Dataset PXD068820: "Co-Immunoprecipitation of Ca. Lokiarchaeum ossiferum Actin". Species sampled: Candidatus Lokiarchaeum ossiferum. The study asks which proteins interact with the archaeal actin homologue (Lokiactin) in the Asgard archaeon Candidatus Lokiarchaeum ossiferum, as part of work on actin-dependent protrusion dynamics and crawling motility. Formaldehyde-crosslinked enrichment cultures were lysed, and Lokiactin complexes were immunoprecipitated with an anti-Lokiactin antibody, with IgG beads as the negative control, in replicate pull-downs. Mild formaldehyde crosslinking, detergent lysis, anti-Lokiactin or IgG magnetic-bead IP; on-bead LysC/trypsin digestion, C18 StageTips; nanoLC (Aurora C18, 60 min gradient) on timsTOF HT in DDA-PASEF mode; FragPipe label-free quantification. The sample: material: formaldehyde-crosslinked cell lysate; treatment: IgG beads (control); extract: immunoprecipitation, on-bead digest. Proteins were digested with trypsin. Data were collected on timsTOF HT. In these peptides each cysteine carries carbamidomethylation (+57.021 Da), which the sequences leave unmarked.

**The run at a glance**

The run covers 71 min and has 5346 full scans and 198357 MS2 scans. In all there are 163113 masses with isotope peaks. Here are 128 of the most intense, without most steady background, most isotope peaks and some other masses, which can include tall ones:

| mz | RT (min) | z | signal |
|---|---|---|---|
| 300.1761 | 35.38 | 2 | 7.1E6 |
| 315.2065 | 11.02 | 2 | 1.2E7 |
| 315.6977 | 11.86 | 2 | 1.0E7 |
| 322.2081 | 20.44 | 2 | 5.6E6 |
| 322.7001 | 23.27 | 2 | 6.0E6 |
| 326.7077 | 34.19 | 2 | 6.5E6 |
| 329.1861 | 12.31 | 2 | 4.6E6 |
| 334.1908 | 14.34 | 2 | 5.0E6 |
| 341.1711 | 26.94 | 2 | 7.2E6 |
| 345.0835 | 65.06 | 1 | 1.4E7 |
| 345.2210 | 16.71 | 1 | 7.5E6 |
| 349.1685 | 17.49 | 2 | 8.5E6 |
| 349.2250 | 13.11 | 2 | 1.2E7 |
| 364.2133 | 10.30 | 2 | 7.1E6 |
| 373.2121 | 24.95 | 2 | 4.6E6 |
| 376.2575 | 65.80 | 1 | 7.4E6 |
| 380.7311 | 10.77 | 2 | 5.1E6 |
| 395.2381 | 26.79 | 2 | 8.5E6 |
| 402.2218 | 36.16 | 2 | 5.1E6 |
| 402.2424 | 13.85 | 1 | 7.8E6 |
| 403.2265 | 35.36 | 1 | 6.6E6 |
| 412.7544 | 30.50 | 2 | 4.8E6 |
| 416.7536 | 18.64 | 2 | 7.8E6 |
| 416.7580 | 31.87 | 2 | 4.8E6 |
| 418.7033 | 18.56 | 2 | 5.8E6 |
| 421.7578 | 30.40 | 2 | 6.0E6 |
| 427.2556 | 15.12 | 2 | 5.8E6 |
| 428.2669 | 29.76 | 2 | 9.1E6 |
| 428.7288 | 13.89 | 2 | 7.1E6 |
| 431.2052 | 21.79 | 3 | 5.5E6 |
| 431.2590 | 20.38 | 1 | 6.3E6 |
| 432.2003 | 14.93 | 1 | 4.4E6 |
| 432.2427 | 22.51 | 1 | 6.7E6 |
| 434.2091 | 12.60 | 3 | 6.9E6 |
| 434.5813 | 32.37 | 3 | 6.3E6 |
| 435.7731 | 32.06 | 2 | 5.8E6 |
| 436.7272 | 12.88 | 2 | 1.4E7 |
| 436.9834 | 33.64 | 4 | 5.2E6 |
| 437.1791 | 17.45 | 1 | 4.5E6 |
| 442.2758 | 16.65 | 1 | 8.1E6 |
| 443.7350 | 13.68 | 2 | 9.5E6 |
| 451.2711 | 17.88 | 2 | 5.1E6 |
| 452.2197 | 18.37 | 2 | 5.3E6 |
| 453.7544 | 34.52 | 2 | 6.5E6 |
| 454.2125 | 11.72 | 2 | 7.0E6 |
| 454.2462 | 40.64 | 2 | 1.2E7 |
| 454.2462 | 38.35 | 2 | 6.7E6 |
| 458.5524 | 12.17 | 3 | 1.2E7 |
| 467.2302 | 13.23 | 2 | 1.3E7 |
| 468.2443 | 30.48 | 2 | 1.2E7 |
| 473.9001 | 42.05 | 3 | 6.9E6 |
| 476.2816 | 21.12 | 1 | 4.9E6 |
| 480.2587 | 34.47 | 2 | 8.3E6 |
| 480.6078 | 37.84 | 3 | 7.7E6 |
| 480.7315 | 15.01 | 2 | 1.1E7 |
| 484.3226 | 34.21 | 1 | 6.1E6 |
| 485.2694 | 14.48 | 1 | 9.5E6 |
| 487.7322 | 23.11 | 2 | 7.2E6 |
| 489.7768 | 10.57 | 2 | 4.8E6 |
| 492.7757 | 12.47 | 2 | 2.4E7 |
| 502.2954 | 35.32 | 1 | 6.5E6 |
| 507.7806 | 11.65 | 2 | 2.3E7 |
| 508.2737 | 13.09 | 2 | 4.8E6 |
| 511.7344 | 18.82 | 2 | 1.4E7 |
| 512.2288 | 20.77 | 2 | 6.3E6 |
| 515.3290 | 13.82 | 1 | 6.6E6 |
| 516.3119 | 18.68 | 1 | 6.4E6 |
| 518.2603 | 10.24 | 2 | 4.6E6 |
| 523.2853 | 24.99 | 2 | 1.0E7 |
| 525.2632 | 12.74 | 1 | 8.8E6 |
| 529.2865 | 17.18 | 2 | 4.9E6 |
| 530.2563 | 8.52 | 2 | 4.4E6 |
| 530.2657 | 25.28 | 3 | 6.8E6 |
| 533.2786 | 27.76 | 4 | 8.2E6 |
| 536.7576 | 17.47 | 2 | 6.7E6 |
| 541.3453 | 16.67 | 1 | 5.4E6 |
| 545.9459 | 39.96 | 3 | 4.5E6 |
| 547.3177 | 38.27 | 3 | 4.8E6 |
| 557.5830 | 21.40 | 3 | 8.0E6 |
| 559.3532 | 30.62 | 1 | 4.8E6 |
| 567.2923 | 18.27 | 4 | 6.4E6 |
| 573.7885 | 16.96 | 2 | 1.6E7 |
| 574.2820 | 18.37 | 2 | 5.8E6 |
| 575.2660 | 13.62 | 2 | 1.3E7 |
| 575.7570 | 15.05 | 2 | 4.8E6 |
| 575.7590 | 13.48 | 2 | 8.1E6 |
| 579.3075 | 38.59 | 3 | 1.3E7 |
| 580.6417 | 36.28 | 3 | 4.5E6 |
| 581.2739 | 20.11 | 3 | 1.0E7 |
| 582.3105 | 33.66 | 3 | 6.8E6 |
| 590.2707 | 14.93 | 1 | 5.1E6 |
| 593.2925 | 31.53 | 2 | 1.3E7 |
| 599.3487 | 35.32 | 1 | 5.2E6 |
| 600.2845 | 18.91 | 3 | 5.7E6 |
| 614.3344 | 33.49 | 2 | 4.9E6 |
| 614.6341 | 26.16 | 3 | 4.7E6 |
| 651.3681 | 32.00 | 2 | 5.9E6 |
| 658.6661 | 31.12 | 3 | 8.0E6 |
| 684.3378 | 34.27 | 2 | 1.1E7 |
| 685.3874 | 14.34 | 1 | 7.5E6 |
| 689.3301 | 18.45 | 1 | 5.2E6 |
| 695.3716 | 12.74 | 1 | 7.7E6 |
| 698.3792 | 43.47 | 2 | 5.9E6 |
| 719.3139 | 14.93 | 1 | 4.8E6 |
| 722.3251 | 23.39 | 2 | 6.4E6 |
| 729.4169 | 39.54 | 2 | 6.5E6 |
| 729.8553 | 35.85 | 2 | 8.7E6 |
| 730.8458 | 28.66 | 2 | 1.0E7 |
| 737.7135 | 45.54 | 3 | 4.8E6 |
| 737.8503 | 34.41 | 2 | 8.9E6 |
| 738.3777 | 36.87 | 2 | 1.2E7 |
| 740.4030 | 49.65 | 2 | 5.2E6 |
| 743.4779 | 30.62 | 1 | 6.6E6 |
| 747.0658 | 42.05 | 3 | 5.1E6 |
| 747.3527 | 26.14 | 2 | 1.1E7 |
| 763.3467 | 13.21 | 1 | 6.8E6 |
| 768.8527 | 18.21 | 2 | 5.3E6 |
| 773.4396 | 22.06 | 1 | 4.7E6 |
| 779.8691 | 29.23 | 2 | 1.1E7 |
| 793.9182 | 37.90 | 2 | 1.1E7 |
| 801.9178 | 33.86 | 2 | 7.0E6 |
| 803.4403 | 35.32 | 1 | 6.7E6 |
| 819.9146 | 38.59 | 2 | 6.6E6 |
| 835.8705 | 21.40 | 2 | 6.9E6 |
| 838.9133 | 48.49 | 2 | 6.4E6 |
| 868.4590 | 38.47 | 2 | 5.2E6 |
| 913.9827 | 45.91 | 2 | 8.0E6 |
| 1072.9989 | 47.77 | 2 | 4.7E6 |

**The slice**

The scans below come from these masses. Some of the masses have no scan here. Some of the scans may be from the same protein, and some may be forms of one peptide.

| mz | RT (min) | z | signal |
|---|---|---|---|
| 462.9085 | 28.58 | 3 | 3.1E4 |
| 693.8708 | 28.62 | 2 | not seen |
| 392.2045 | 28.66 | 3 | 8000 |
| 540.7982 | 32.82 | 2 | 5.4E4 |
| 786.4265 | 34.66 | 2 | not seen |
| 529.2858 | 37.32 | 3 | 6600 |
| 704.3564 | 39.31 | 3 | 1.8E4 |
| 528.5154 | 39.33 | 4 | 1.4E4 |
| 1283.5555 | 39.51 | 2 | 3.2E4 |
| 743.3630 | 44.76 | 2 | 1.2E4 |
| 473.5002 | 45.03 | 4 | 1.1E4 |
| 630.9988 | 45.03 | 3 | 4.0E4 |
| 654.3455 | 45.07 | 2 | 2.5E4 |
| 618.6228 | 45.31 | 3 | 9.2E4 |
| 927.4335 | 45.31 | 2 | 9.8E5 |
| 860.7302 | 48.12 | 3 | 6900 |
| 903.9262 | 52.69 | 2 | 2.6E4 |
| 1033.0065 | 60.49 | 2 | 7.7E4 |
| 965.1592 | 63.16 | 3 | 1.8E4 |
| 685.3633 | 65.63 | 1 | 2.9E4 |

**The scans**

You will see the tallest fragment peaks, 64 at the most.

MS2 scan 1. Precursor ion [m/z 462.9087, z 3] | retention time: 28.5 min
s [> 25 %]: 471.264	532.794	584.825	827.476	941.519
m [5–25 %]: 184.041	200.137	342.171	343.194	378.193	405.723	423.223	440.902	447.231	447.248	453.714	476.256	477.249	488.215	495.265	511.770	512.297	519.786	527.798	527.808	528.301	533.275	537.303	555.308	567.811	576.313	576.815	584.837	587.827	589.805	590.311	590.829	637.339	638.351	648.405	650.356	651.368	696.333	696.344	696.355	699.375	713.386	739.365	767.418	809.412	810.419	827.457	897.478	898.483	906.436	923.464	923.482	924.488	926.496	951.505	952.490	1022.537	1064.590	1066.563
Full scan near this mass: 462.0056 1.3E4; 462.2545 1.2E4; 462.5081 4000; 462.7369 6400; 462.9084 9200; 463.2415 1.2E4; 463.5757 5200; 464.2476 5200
Proposed peptide: SMNINPDRVNVK, probability 0.90
From: 3-ketoacyl-CoA thiolase (NEF87_001314, A0ABY6HRC0)
Peak assignments: 343.19 -> y3-NH3, 405.72 -> y7-NH3 2+, 471.26 -> y8 2+, 527.81 -> y9 2+, 576.31 -> y10-NH3 2+, 576.82 -> y10-NH3 2+ isotope, 584.83 -> y10 2+, 650.36 -> y11 2+, 827.48 -> y7, 924.49 -> y8-NH3, 941.52 -> y8

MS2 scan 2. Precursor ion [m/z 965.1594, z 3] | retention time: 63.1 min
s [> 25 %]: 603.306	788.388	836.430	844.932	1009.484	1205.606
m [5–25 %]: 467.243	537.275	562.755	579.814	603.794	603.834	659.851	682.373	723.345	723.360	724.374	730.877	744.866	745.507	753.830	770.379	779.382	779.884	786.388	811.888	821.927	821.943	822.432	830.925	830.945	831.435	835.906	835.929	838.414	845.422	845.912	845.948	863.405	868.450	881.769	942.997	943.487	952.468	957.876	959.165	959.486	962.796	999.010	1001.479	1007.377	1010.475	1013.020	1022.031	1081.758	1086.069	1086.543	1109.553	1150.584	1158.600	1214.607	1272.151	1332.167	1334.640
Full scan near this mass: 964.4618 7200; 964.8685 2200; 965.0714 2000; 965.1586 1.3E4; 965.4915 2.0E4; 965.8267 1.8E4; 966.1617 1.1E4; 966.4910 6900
Proposed peptide: VKPEEVSEFLLGCSLPVGTQWAYAGR, probability 0.90
From: 3-ketoacyl-CoA thiolase (NEF87_001314, A0ABY6HRC0)
Peak assignments: 537.28 -> y5, 579.81 -> b10 2+, 603.31 -> y11 2+, 659.85 -> y12 2+, 682.37 -> b6, 723.36 -> y6, 744.87 -> b13 2+, 779.38 -> b14-H2O 2+, 779.88 -> b14-NH3 2+, 788.39 -> b14 2+, 811.89 -> y15 2+, 835.93 -> b15-H2O 2+, 836.43 -> b15-NH3 2+, 844.93 -> b15 2+, 868.45 -> y16 2+, 943.00 -> b17 2+, 952.47 -> y8, 959.17 -> precursor-H2O 3+, 959.49 -> precursor-NH3 3+, 1009.48 -> y9, 1013.02 -> b19-H2O 2+, 1022.03 -> b19 2+, 1086.07 -> b20 2+, 1158.60 -> b10, 1205.61 -> y11, 1214.61 -> b22 2+

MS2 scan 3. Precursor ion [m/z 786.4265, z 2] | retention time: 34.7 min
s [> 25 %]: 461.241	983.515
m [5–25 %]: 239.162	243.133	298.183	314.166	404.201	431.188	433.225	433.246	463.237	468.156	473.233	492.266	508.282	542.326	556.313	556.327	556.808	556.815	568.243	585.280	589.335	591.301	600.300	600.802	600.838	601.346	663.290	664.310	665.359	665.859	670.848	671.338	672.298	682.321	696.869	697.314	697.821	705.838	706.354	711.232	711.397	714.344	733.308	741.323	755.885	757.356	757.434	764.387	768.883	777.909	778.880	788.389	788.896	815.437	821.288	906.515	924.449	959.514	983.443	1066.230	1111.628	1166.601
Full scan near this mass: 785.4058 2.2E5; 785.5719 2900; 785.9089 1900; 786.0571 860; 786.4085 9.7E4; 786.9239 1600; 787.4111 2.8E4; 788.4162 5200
Proposed peptide: LEAFKPAPTDEVVR, probability 0.90
From: Uncharacterized protein (NEF87_002620, A0ABY6HS47)
Peak assignments: 243.13 -> b2, 314.17 -> b3, 433.25 -> a4, 461.24 -> b4, 492.27 -> y9 2+, 556.31 -> y10 2+, 589.34 -> b5, 591.30 -> b11-H2O 2+, 600.30 -> b11 2+, 600.80 -> b11 2+ isotope, 665.36 -> y12 2+, 757.43 -> b7, 777.91 -> precursor-NH3 2+, 815.44 -> y7, 983.52 -> y9, 1111.63 -> y10

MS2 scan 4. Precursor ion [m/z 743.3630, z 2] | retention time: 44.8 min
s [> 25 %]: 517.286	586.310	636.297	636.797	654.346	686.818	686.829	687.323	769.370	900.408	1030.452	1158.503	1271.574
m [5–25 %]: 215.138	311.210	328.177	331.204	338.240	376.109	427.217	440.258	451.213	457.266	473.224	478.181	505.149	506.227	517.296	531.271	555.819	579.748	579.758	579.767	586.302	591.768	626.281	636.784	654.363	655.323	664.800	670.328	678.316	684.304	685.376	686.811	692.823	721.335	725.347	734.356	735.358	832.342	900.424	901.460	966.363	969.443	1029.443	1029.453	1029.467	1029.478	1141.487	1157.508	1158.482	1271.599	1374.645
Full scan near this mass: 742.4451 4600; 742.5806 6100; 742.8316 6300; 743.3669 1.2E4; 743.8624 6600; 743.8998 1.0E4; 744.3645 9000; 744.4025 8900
Proposed peptide: ITIEEMDHWGVR, probability 0.99
From: 3-ketoacyl-CoA thiolase (NEF87_001314, A0ABY6HRC0)
Peak assignments: 215.14 -> b2, 331.20 -> y3, 457.27 -> b4, 473.22 -> int TIEE, 506.23 -> y8-H2O 2+, 517.29 -> y4, 579.76 -> y9 2+, 586.31 -> b5, 636.30 -> y10 2+, 636.80 -> y10 2+ isotope, 654.35 -> y5, 678.32 -> y11-NH3 2+, 686.82 -> y11 2+, 734.36 -> precursor-H2O 2+, 769.37 -> y6, 900.41 -> y7, 969.44 -> b8, 1029.45 -> y8, 1141.49 -> y9-NH3, 1158.50 -> y9, 1271.57 -> y10

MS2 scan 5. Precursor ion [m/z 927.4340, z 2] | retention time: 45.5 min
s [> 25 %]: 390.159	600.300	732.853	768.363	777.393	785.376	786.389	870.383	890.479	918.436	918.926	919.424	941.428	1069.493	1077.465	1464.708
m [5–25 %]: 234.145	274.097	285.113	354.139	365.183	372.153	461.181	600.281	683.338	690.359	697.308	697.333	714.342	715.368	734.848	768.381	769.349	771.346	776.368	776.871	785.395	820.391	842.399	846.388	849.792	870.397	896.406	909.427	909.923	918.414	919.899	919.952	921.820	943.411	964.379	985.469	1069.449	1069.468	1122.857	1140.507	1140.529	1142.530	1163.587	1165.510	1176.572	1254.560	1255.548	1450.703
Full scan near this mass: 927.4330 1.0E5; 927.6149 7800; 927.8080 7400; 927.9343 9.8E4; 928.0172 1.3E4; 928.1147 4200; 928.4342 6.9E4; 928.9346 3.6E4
Proposed peptide: AGSSSPLNAGAATCMLMSK, probability 0.99
From: 3-ketoacyl-CoA thiolase (NEF87_001314, A0ABY6HRC0)
Peak assignments: 234.15 -> y2, 365.18 -> y3, 372.15 -> b5-H2O, 390.16 -> b5, 600.30 -> b7, 697.31 -> b8-NH3, 714.34 -> b8, 732.85 -> y14 2+, 768.36 -> b9-NH3, 769.35 -> y6, 776.37 -> y15 2+, 776.87 -> y15 2+ isotope, 785.38 -> b9, 842.40 -> b10, 870.38 -> y7, 896.41 -> b11-NH3, 918.44 -> precursor-H2O 2+, 918.93 -> precursor-NH3 2+, 919.42 -> precursor-NH3 2+ isotope, 941.43 -> y8, 1069.49 -> y10, 1140.53 -> y11, 1254.56 -> y12, 1464.71 -> y14

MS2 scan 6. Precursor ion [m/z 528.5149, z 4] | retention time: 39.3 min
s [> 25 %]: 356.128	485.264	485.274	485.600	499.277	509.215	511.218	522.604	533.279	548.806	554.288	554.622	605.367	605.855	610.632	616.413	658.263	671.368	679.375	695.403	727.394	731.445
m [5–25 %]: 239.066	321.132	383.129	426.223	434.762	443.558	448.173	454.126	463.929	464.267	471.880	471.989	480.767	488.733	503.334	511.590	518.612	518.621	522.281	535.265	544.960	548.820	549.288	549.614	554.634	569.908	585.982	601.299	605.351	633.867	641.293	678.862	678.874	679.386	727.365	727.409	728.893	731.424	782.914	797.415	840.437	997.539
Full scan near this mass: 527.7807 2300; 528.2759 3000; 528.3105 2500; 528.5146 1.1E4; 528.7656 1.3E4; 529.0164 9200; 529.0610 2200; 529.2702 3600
Proposed peptide: EGDLNEPM[Oxidation]LVEHDLSIRK, probability 0.99
From: 3-ketoacyl-CoA thiolase (NEF87_001314, A0ABY6HRC0)
Peak assignments: 434.76 -> y7 2+, 485.26 -> y12 3+, 485.60 -> y12 3+ isotope, 499.28 -> y8 2+, 503.33 -> y4, 511.22 -> b5-H2O, 548.81 -> y9 2+, 605.35 -> y10 2+, 616.41 -> y5, 658.26 -> b6, 678.87 -> y11 2+, 679.38 -> y11 2+ isotope, 727.39 -> y12 2+, 731.45 -> y6, 782.91 -> y13-H2O 2+, 840.44 -> y14-NH3 2+, 997.54 -> y8

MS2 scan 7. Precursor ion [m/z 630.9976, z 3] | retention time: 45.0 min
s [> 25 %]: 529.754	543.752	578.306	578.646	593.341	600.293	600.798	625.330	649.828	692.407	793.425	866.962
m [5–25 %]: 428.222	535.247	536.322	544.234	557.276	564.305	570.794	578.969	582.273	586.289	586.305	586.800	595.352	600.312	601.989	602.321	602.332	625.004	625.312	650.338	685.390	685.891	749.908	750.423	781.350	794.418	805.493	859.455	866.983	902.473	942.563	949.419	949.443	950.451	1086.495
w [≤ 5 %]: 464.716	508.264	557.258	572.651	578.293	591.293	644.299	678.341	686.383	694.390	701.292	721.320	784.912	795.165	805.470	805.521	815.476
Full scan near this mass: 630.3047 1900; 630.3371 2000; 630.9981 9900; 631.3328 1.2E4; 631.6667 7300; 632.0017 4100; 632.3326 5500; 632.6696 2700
Proposed peptide: SAFSEVRGDHLVGFTLR, probability 0.99
From: 3-ketoacyl-CoA thiolase (NEF87_001314, A0ABY6HRC0)
Peak assignments: 535.25 -> b10-NH3 2+, 536.32 -> y4, 543.75 -> b10 2+, 578.31 -> y15 3+, 578.65 -> y15 3+ isotope, 591.29 -> b11-H2O 2+, 593.34 -> y5, 600.29 -> b11 2+, 600.80 -> b11 2+ isotope, 601.99 -> y16 3+, 602.32 -> y16 3+ isotope, 625.00 -> precursor-H2O 3+, 625.33 -> precursor-NH3 3+, 649.83 -> b12 2+, 678.34 -> b13 2+, 685.39 -> y12 2+, 685.89 -> y12 2+ isotope, 692.41 -> y6, 749.91 -> y13 2+, 784.91 -> y14-NH3 2+, 793.43 -> y14 2+, 805.49 -> y7, 866.96 -> y15 2+, 902.47 -> y16 2+, 942.56 -> y8, 949.44 -> b9, 1086.50 -> b10

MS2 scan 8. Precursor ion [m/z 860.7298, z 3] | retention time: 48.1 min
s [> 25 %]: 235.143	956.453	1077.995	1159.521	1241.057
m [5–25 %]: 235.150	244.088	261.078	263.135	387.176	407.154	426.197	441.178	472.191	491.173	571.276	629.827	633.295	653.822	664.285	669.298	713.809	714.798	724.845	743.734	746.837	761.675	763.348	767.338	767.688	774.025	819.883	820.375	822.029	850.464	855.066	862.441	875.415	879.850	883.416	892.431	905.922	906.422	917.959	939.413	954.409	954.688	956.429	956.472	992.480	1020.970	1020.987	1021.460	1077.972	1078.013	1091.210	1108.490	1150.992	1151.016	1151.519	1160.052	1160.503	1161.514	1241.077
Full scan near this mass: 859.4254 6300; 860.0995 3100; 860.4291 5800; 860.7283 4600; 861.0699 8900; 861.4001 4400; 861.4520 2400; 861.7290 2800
Proposed peptide: VYYNETTALVTSMNMYQHSAEK, probability 0.90
From: Phospholipase D-like domain-containing protein (NEF87_000212, A0ABY6HNF3)
Peak assignments: 235.14 -> a2, 263.14 -> b2, 407.15 -> int YNE, 426.20 -> b3, 441.18 -> int YYN, 571.28 -> y5, 669.30 -> b5, 713.81 -> y12 2+, 763.35 -> y13 2+, 819.88 -> y14 2+, 855.07 -> precursor-NH3 3+, 905.92 -> y16 2+, 956.45 -> y17 2+, 1020.97 -> y18 2+, 1078.00 -> y19 2+, 1108.49 -> b19-H2O 2+, 1151.02 -> y20-NH3 2+, 1151.52 -> y20-NH3 2+ isotope, 1159.52 -> y20 2+, 1241.06 -> y21 2+

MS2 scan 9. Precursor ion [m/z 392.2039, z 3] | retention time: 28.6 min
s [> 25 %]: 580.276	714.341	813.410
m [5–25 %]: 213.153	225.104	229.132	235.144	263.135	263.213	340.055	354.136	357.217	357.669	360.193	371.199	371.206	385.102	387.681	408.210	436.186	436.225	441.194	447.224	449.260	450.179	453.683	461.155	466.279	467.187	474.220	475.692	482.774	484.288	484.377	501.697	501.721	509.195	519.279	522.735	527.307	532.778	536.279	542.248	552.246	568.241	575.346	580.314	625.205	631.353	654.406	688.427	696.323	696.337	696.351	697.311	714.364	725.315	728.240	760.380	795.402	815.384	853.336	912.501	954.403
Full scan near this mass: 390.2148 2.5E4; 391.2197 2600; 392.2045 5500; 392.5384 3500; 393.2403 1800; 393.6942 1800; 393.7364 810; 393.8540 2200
Proposed peptide: VYVVDDLHSK, probability 0.90
From: Phospholipase D-like domain-containing protein (NEF87_000212, A0ABY6HNF3)
Peak assignments: 235.14 -> a2, 263.14 -> b2, 357.67 -> y6 2+, 371.21 -> y3, 466.28 -> y4-H2O, 484.29 -> y4, 696.34 -> y6-H2O, 697.31 -> y6-NH3, 714.34 -> y6, 795.40 -> y7-H2O, 813.41 -> y7

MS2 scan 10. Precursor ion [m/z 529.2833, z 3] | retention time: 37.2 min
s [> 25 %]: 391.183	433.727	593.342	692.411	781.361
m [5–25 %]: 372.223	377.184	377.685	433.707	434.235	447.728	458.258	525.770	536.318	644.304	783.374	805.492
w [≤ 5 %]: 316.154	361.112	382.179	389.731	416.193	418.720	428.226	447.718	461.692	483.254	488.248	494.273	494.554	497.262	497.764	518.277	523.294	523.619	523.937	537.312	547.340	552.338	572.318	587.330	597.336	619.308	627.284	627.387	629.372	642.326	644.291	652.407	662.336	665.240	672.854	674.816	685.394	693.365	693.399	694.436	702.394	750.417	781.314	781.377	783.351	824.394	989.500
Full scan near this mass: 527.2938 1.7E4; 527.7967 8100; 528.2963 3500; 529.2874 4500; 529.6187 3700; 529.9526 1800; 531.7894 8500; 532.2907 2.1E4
Relative to scan 7, this peptide measures about 305.14 Da lighter. The peaks in common include that scan's y4, y5, y6, y7 and y12 2+. Moved by the same mass, divided by the ion's charge: that scan's b9 to 644.30 (b6 here), b10 to 781.36 (b7 here), b10 2+ to 391.18 (b7 2+ here), b11 2+ to 447.73 (b8 2+ here), b12 2+ to 497.26 (b9 2+ here).
Proposed peptide: SEVRGDHLVGFTLR, probability 0.99
From: 3-ketoacyl-CoA thiolase (NEF87_001314, A0ABY6HRC0)
Peak assignments: 316.15 -> b3, 372.22 -> y3-NH3, 382.18 -> b7-H2O 2+, 391.18 -> b7 2+, 428.23 -> int VRGD, 447.73 -> b8 2+, 488.25 -> b9-H2O 2+, 497.26 -> b9 2+, 497.76 -> b9 2+ isotope, 523.62 -> precursor-NH3 3+, 525.77 -> b10 2+, 536.32 -> y4, 593.34 -> y5, 627.28 -> b6-NH3, 644.30 -> b6, 685.39 -> y12 2+, 692.41 -> y6, 781.36 -> b7, 805.49 -> y7

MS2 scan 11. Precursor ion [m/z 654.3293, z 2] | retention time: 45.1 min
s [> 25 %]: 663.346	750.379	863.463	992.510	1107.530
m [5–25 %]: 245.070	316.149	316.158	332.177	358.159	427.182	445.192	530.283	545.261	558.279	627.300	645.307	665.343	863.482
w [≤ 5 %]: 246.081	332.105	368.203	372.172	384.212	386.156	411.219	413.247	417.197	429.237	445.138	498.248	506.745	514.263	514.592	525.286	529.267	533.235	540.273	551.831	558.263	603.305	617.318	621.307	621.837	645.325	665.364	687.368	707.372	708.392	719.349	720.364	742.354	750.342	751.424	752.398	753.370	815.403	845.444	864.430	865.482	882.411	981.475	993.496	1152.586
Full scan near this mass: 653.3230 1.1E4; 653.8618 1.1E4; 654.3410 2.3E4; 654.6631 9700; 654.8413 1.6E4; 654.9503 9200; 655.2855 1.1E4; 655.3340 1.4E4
Proposed peptide: SLDELSPYLDR, probability 0.99
From: Phospholipase D-like domain-containing protein (NEF87_000212, A0ABY6HNF3)
Peak assignments: 316.15 -> b3, 332.18 -> y5 2+, 358.16 -> int LDE, 417.20 -> a4, 427.18 -> b4-H2O, 445.19 -> b4, 530.28 -> a5, 540.27 -> b5-H2O, 545.26 -> y9-H2O 2+, 558.28 -> b5, 617.32 -> a6, 627.30 -> b6-H2O, 645.31 -> b6, 645.33 -> precursor-H2O 2+, 663.35 -> y5, 742.35 -> b7, 750.38 -> y6, 845.44 -> y7-H2O, 863.46 -> y7, 992.51 -> y8, 1107.53 -> y9

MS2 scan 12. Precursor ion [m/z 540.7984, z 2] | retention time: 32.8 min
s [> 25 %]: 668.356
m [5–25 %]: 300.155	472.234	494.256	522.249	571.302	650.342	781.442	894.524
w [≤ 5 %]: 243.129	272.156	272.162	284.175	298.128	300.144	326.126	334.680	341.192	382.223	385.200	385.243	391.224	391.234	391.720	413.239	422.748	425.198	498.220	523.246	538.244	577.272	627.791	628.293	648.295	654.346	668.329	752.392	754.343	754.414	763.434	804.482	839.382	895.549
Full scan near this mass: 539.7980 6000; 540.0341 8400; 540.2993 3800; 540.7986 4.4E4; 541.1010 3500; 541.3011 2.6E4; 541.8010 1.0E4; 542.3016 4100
Proposed peptide: GEIIPVMGHK, probability 0.60; or GELIPVMGHK, probability 0.35
These differ only by I and L, which have the same mass.
From: 3-ketoacyl-CoA thiolase (NEF87_001314, A0ABY6HRC0)
Peak assignments for the first candidate: 272.16 -> a3, 284.18 -> y2, 300.16 -> b3, 326.13 -> int MGH, 334.68 -> y6 2+, 341.19 -> y3, 385.24 -> a4, 391.22 -> y7 2+, 413.24 -> b4, 425.20 -> int VMGH, 472.23 -> y4, 522.25 -> int PVMGH, 571.30 -> y5, 668.36 -> y6, 781.44 -> y7, 894.52 -> y8

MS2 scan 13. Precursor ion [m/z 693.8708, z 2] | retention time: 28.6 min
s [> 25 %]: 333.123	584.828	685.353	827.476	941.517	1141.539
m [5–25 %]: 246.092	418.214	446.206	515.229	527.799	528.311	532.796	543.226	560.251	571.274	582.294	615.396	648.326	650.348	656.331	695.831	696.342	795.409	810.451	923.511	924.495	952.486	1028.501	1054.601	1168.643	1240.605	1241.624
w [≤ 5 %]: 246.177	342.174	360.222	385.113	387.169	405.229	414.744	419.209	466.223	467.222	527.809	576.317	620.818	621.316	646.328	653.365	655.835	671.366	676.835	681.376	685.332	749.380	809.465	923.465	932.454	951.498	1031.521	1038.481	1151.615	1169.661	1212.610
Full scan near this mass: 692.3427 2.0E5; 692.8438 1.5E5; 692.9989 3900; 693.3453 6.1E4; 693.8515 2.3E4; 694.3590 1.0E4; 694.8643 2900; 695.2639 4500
Same neutral mass as scan 1, in a different charge state and at about the same time. Shared peaks include that scan's y7, y8, y9 2+, y10 2+ and y11 2+.
Proposed peptide: SMNINPDRVNVK, probability 0.90
From: 3-ketoacyl-CoA thiolase (NEF87_001314, A0ABY6HRC0)
Peak assignments: 246.09 -> int MN, 246.18 -> y2, 333.12 -> b3, 360.22 -> y3, 405.23 -> y7-H2O 2+, 418.21 -> a4, 446.21 -> b4, 527.80 -> y9 2+, 543.23 -> b5-NH3, 560.25 -> b5, 571.27 -> b10 2+, 576.32 -> y10-NH3 2+, 584.83 -> y10 2+, 615.40 -> y5, 620.82 -> b11 2+, 621.32 -> b11 2+ isotope, 650.35 -> y11 2+, 685.35 -> precursor-NH3 2+, 809.47 -> y7-H2O, 810.45 -> y7-NH3, 827.48 -> y7, 923.51 -> y8-H2O, 924.50 -> y8-NH3, 941.52 -> y8, 1054.60 -> y9, 1141.54 -> b10, 1151.62 -> y10-NH3, 1168.64 -> y10, 1212.61 -> a11, 1240.61 -> b11

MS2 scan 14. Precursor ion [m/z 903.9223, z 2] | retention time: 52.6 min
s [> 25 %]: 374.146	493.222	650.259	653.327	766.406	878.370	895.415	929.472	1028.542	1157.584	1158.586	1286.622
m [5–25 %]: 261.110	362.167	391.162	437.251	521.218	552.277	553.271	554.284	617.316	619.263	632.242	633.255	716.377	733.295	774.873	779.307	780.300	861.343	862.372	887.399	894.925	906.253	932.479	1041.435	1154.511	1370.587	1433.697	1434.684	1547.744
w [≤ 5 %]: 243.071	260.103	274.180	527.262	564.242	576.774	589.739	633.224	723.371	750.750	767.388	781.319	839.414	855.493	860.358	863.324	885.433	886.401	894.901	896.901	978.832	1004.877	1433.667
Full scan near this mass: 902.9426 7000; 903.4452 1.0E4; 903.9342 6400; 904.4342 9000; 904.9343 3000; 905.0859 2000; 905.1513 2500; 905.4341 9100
Proposed peptide: MQNFEEVYLTDYVR, probability 0.99
From: 3-ketoacyl-CoA thiolase (NEF87_001314, A0ABY6HRC0)
Peak assignments: 260.10 -> b2, 374.15 -> b3, 391.16 -> int NFE, 437.25 -> y3, 493.22 -> a4, 521.22 -> b4, 552.28 -> y4, 632.24 -> b5-H2O, 633.22 -> b5-NH3, 650.26 -> b5, 653.33 -> y5, 766.41 -> y6, 779.31 -> b6, 860.36 -> b7-H2O, 861.34 -> b7-NH3, 878.37 -> b7, 894.93 -> precursor-H2O 2+, 895.42 -> precursor-NH3 2+, 929.47 -> y7, 1028.54 -> y8, 1041.44 -> b8, 1154.51 -> b9, 1157.58 -> y9, 1158.59 -> y9 isotope, 1286.62 -> y10, 1370.59 -> b11, 1433.70 -> y11, 1547.74 -> y12

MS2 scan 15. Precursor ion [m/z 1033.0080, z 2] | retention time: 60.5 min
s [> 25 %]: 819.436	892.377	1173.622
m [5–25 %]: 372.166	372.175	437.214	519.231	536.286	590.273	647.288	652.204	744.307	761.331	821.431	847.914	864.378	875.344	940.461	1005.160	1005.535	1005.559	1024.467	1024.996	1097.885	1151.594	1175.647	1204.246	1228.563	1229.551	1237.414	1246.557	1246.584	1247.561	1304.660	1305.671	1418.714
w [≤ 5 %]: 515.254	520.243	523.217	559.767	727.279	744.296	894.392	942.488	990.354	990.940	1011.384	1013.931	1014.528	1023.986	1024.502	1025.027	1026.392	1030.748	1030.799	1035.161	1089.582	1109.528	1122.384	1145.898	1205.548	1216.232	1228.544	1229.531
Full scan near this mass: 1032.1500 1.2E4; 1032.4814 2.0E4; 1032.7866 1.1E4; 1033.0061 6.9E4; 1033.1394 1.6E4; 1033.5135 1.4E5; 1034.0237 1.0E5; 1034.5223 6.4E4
Proposed peptide: NAWFAGNMPASVPSVVFDR, probability 0.99
From: 3-ketoacyl-CoA thiolase (NEF87_001314, A0ABY6HRC0)
Peak assignments: 372.17 -> b3, 437.21 -> y3, 519.23 -> b4, 536.29 -> y4, 590.27 -> b5, 647.29 -> b6, 744.31 -> b7-NH3, 761.33 -> b7, 819.44 -> y7, 864.38 -> a8, 875.34 -> b8-NH3, 892.38 -> b8, 940.46 -> y17 2+, 1005.54 -> y9, 1023.99 -> precursor-H2O 2+, 1024.50 -> precursor-NH3 2+, 1173.62 -> y11, 1228.56 -> b12-H2O, 1229.53 -> b12-NH3, 1246.56 -> b12, 1247.56 -> b12 isotope, 1304.66 -> y12, 1305.67 -> y12 isotope, 1418.71 -> y13

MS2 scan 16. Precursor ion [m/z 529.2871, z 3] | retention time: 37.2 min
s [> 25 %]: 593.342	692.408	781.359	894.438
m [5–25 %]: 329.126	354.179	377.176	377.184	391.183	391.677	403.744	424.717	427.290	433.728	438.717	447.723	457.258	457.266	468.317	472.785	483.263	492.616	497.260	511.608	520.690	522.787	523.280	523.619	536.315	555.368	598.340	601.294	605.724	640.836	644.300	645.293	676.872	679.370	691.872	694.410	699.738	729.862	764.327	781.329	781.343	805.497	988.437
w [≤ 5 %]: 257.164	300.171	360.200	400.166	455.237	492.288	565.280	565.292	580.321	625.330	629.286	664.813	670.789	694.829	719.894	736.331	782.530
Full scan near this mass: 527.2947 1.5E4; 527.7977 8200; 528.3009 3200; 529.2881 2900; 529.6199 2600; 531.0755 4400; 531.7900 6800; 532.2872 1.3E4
The same precursor as scan 10 and at about the same time. Shared peaks include scan 10's b7, b7 2+, b8 2+, b9 2+, y4, y5, y6 and y7.
Proposed peptide: SEVRGDHLVGFTLR, probability 0.90
From: 3-ketoacyl-CoA thiolase (NEF87_001314, A0ABY6HRC0)
Peak assignments: 391.18 -> b7 2+, 438.72 -> b8-H2O 2+, 447.72 -> b8 2+, 457.26 -> y12 3+, 497.26 -> b9 2+, 523.28 -> precursor-H2O 3+, 523.62 -> precursor-NH3 3+, 536.32 -> y4, 593.34 -> y5, 644.30 -> b6, 676.87 -> y12-NH3 2+, 692.41 -> y6, 764.33 -> b7-NH3, 781.36 -> b7, 805.50 -> y7, 894.44 -> b8

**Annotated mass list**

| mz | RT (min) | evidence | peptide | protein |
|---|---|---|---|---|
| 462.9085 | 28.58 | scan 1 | SMNINPDRVNVK | 3-ketoacyl-CoA thiolase (A0ABY6HRC0) |
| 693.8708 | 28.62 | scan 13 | SMNINPDRVNVK | 3-ketoacyl-CoA thiolase (A0ABY6HRC0) |
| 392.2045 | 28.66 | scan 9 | VYVVDDLHSK | Phospholipase D-like domain-containing protein (A0ABY6HNF3) |
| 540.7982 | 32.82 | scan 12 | GEIIPVMGHK (I or L uncertain) | 3-ketoacyl-CoA thiolase (A0ABY6HRC0) |
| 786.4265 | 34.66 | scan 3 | LEAFKPAPTDEVVR | Uncharacterized protein (A0ABY6HS47) |
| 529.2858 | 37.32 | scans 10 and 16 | SEVRGDHLVGFTLR | 3-ketoacyl-CoA thiolase (A0ABY6HRC0) |
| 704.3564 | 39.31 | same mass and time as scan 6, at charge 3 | EGDLNEPM[Oxidation]LVEHDLSIRK | 3-ketoacyl-CoA thiolase (A0ABY6HRC0) |
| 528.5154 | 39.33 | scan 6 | EGDLNEPM[Oxidation]LVEHDLSIRK | 3-ketoacyl-CoA thiolase (A0ABY6HRC0) |
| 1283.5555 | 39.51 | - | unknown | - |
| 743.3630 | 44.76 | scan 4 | ITIEEMDHWGVR | 3-ketoacyl-CoA thiolase (A0ABY6HRC0) |
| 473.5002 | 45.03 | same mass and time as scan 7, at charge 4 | SAFSEVRGDHLVGFTLR | 3-ketoacyl-CoA thiolase (A0ABY6HRC0) |
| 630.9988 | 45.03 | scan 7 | SAFSEVRGDHLVGFTLR | 3-ketoacyl-CoA thiolase (A0ABY6HRC0) |
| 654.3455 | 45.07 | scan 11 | SLDELSPYLDR | Phospholipase D-like domain-containing protein (A0ABY6HNF3) |
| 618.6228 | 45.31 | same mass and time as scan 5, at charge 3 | AGSSSPLNAGAATCMLMSK | 3-ketoacyl-CoA thiolase (A0ABY6HRC0) |
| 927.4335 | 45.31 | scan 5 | AGSSSPLNAGAATCMLMSK | 3-ketoacyl-CoA thiolase (A0ABY6HRC0) |
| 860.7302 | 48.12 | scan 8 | VYYNETTALVTSMNMYQHSAEK | Phospholipase D-like domain-containing protein (A0ABY6HNF3) |
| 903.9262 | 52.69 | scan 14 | MQNFEEVYLTDYVR | 3-ketoacyl-CoA thiolase (A0ABY6HRC0) |
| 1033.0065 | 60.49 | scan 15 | NAWFAGNMPASVPSVVFDR | 3-ketoacyl-CoA thiolase (A0ABY6HRC0) |
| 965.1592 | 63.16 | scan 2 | VKPEEVSEFLLGCSLPVGTQWAYAGR | 3-ketoacyl-CoA thiolase (A0ABY6HRC0) |
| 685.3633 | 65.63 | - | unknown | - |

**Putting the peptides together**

- Scans 1, 2, 4, 5, 6, 7, 10, 12, 13, 14, 15 and 16: 10 peptides of 3-ketoacyl-CoA thiolase (NEF87_001314, A0ABY6HRC0). These scans cover residues 1-14, 28-44, 55-99, 187-198, 214-241, 286-304 and 372-383 of its 437 residues.
- Scans 8, 9 and 11: 3 peptides of Phospholipase D-like domain-containing protein (NEF87_000212, A0ABY6HNF3). These scans cover residues 73-83 and 86-117 of its 301 residues.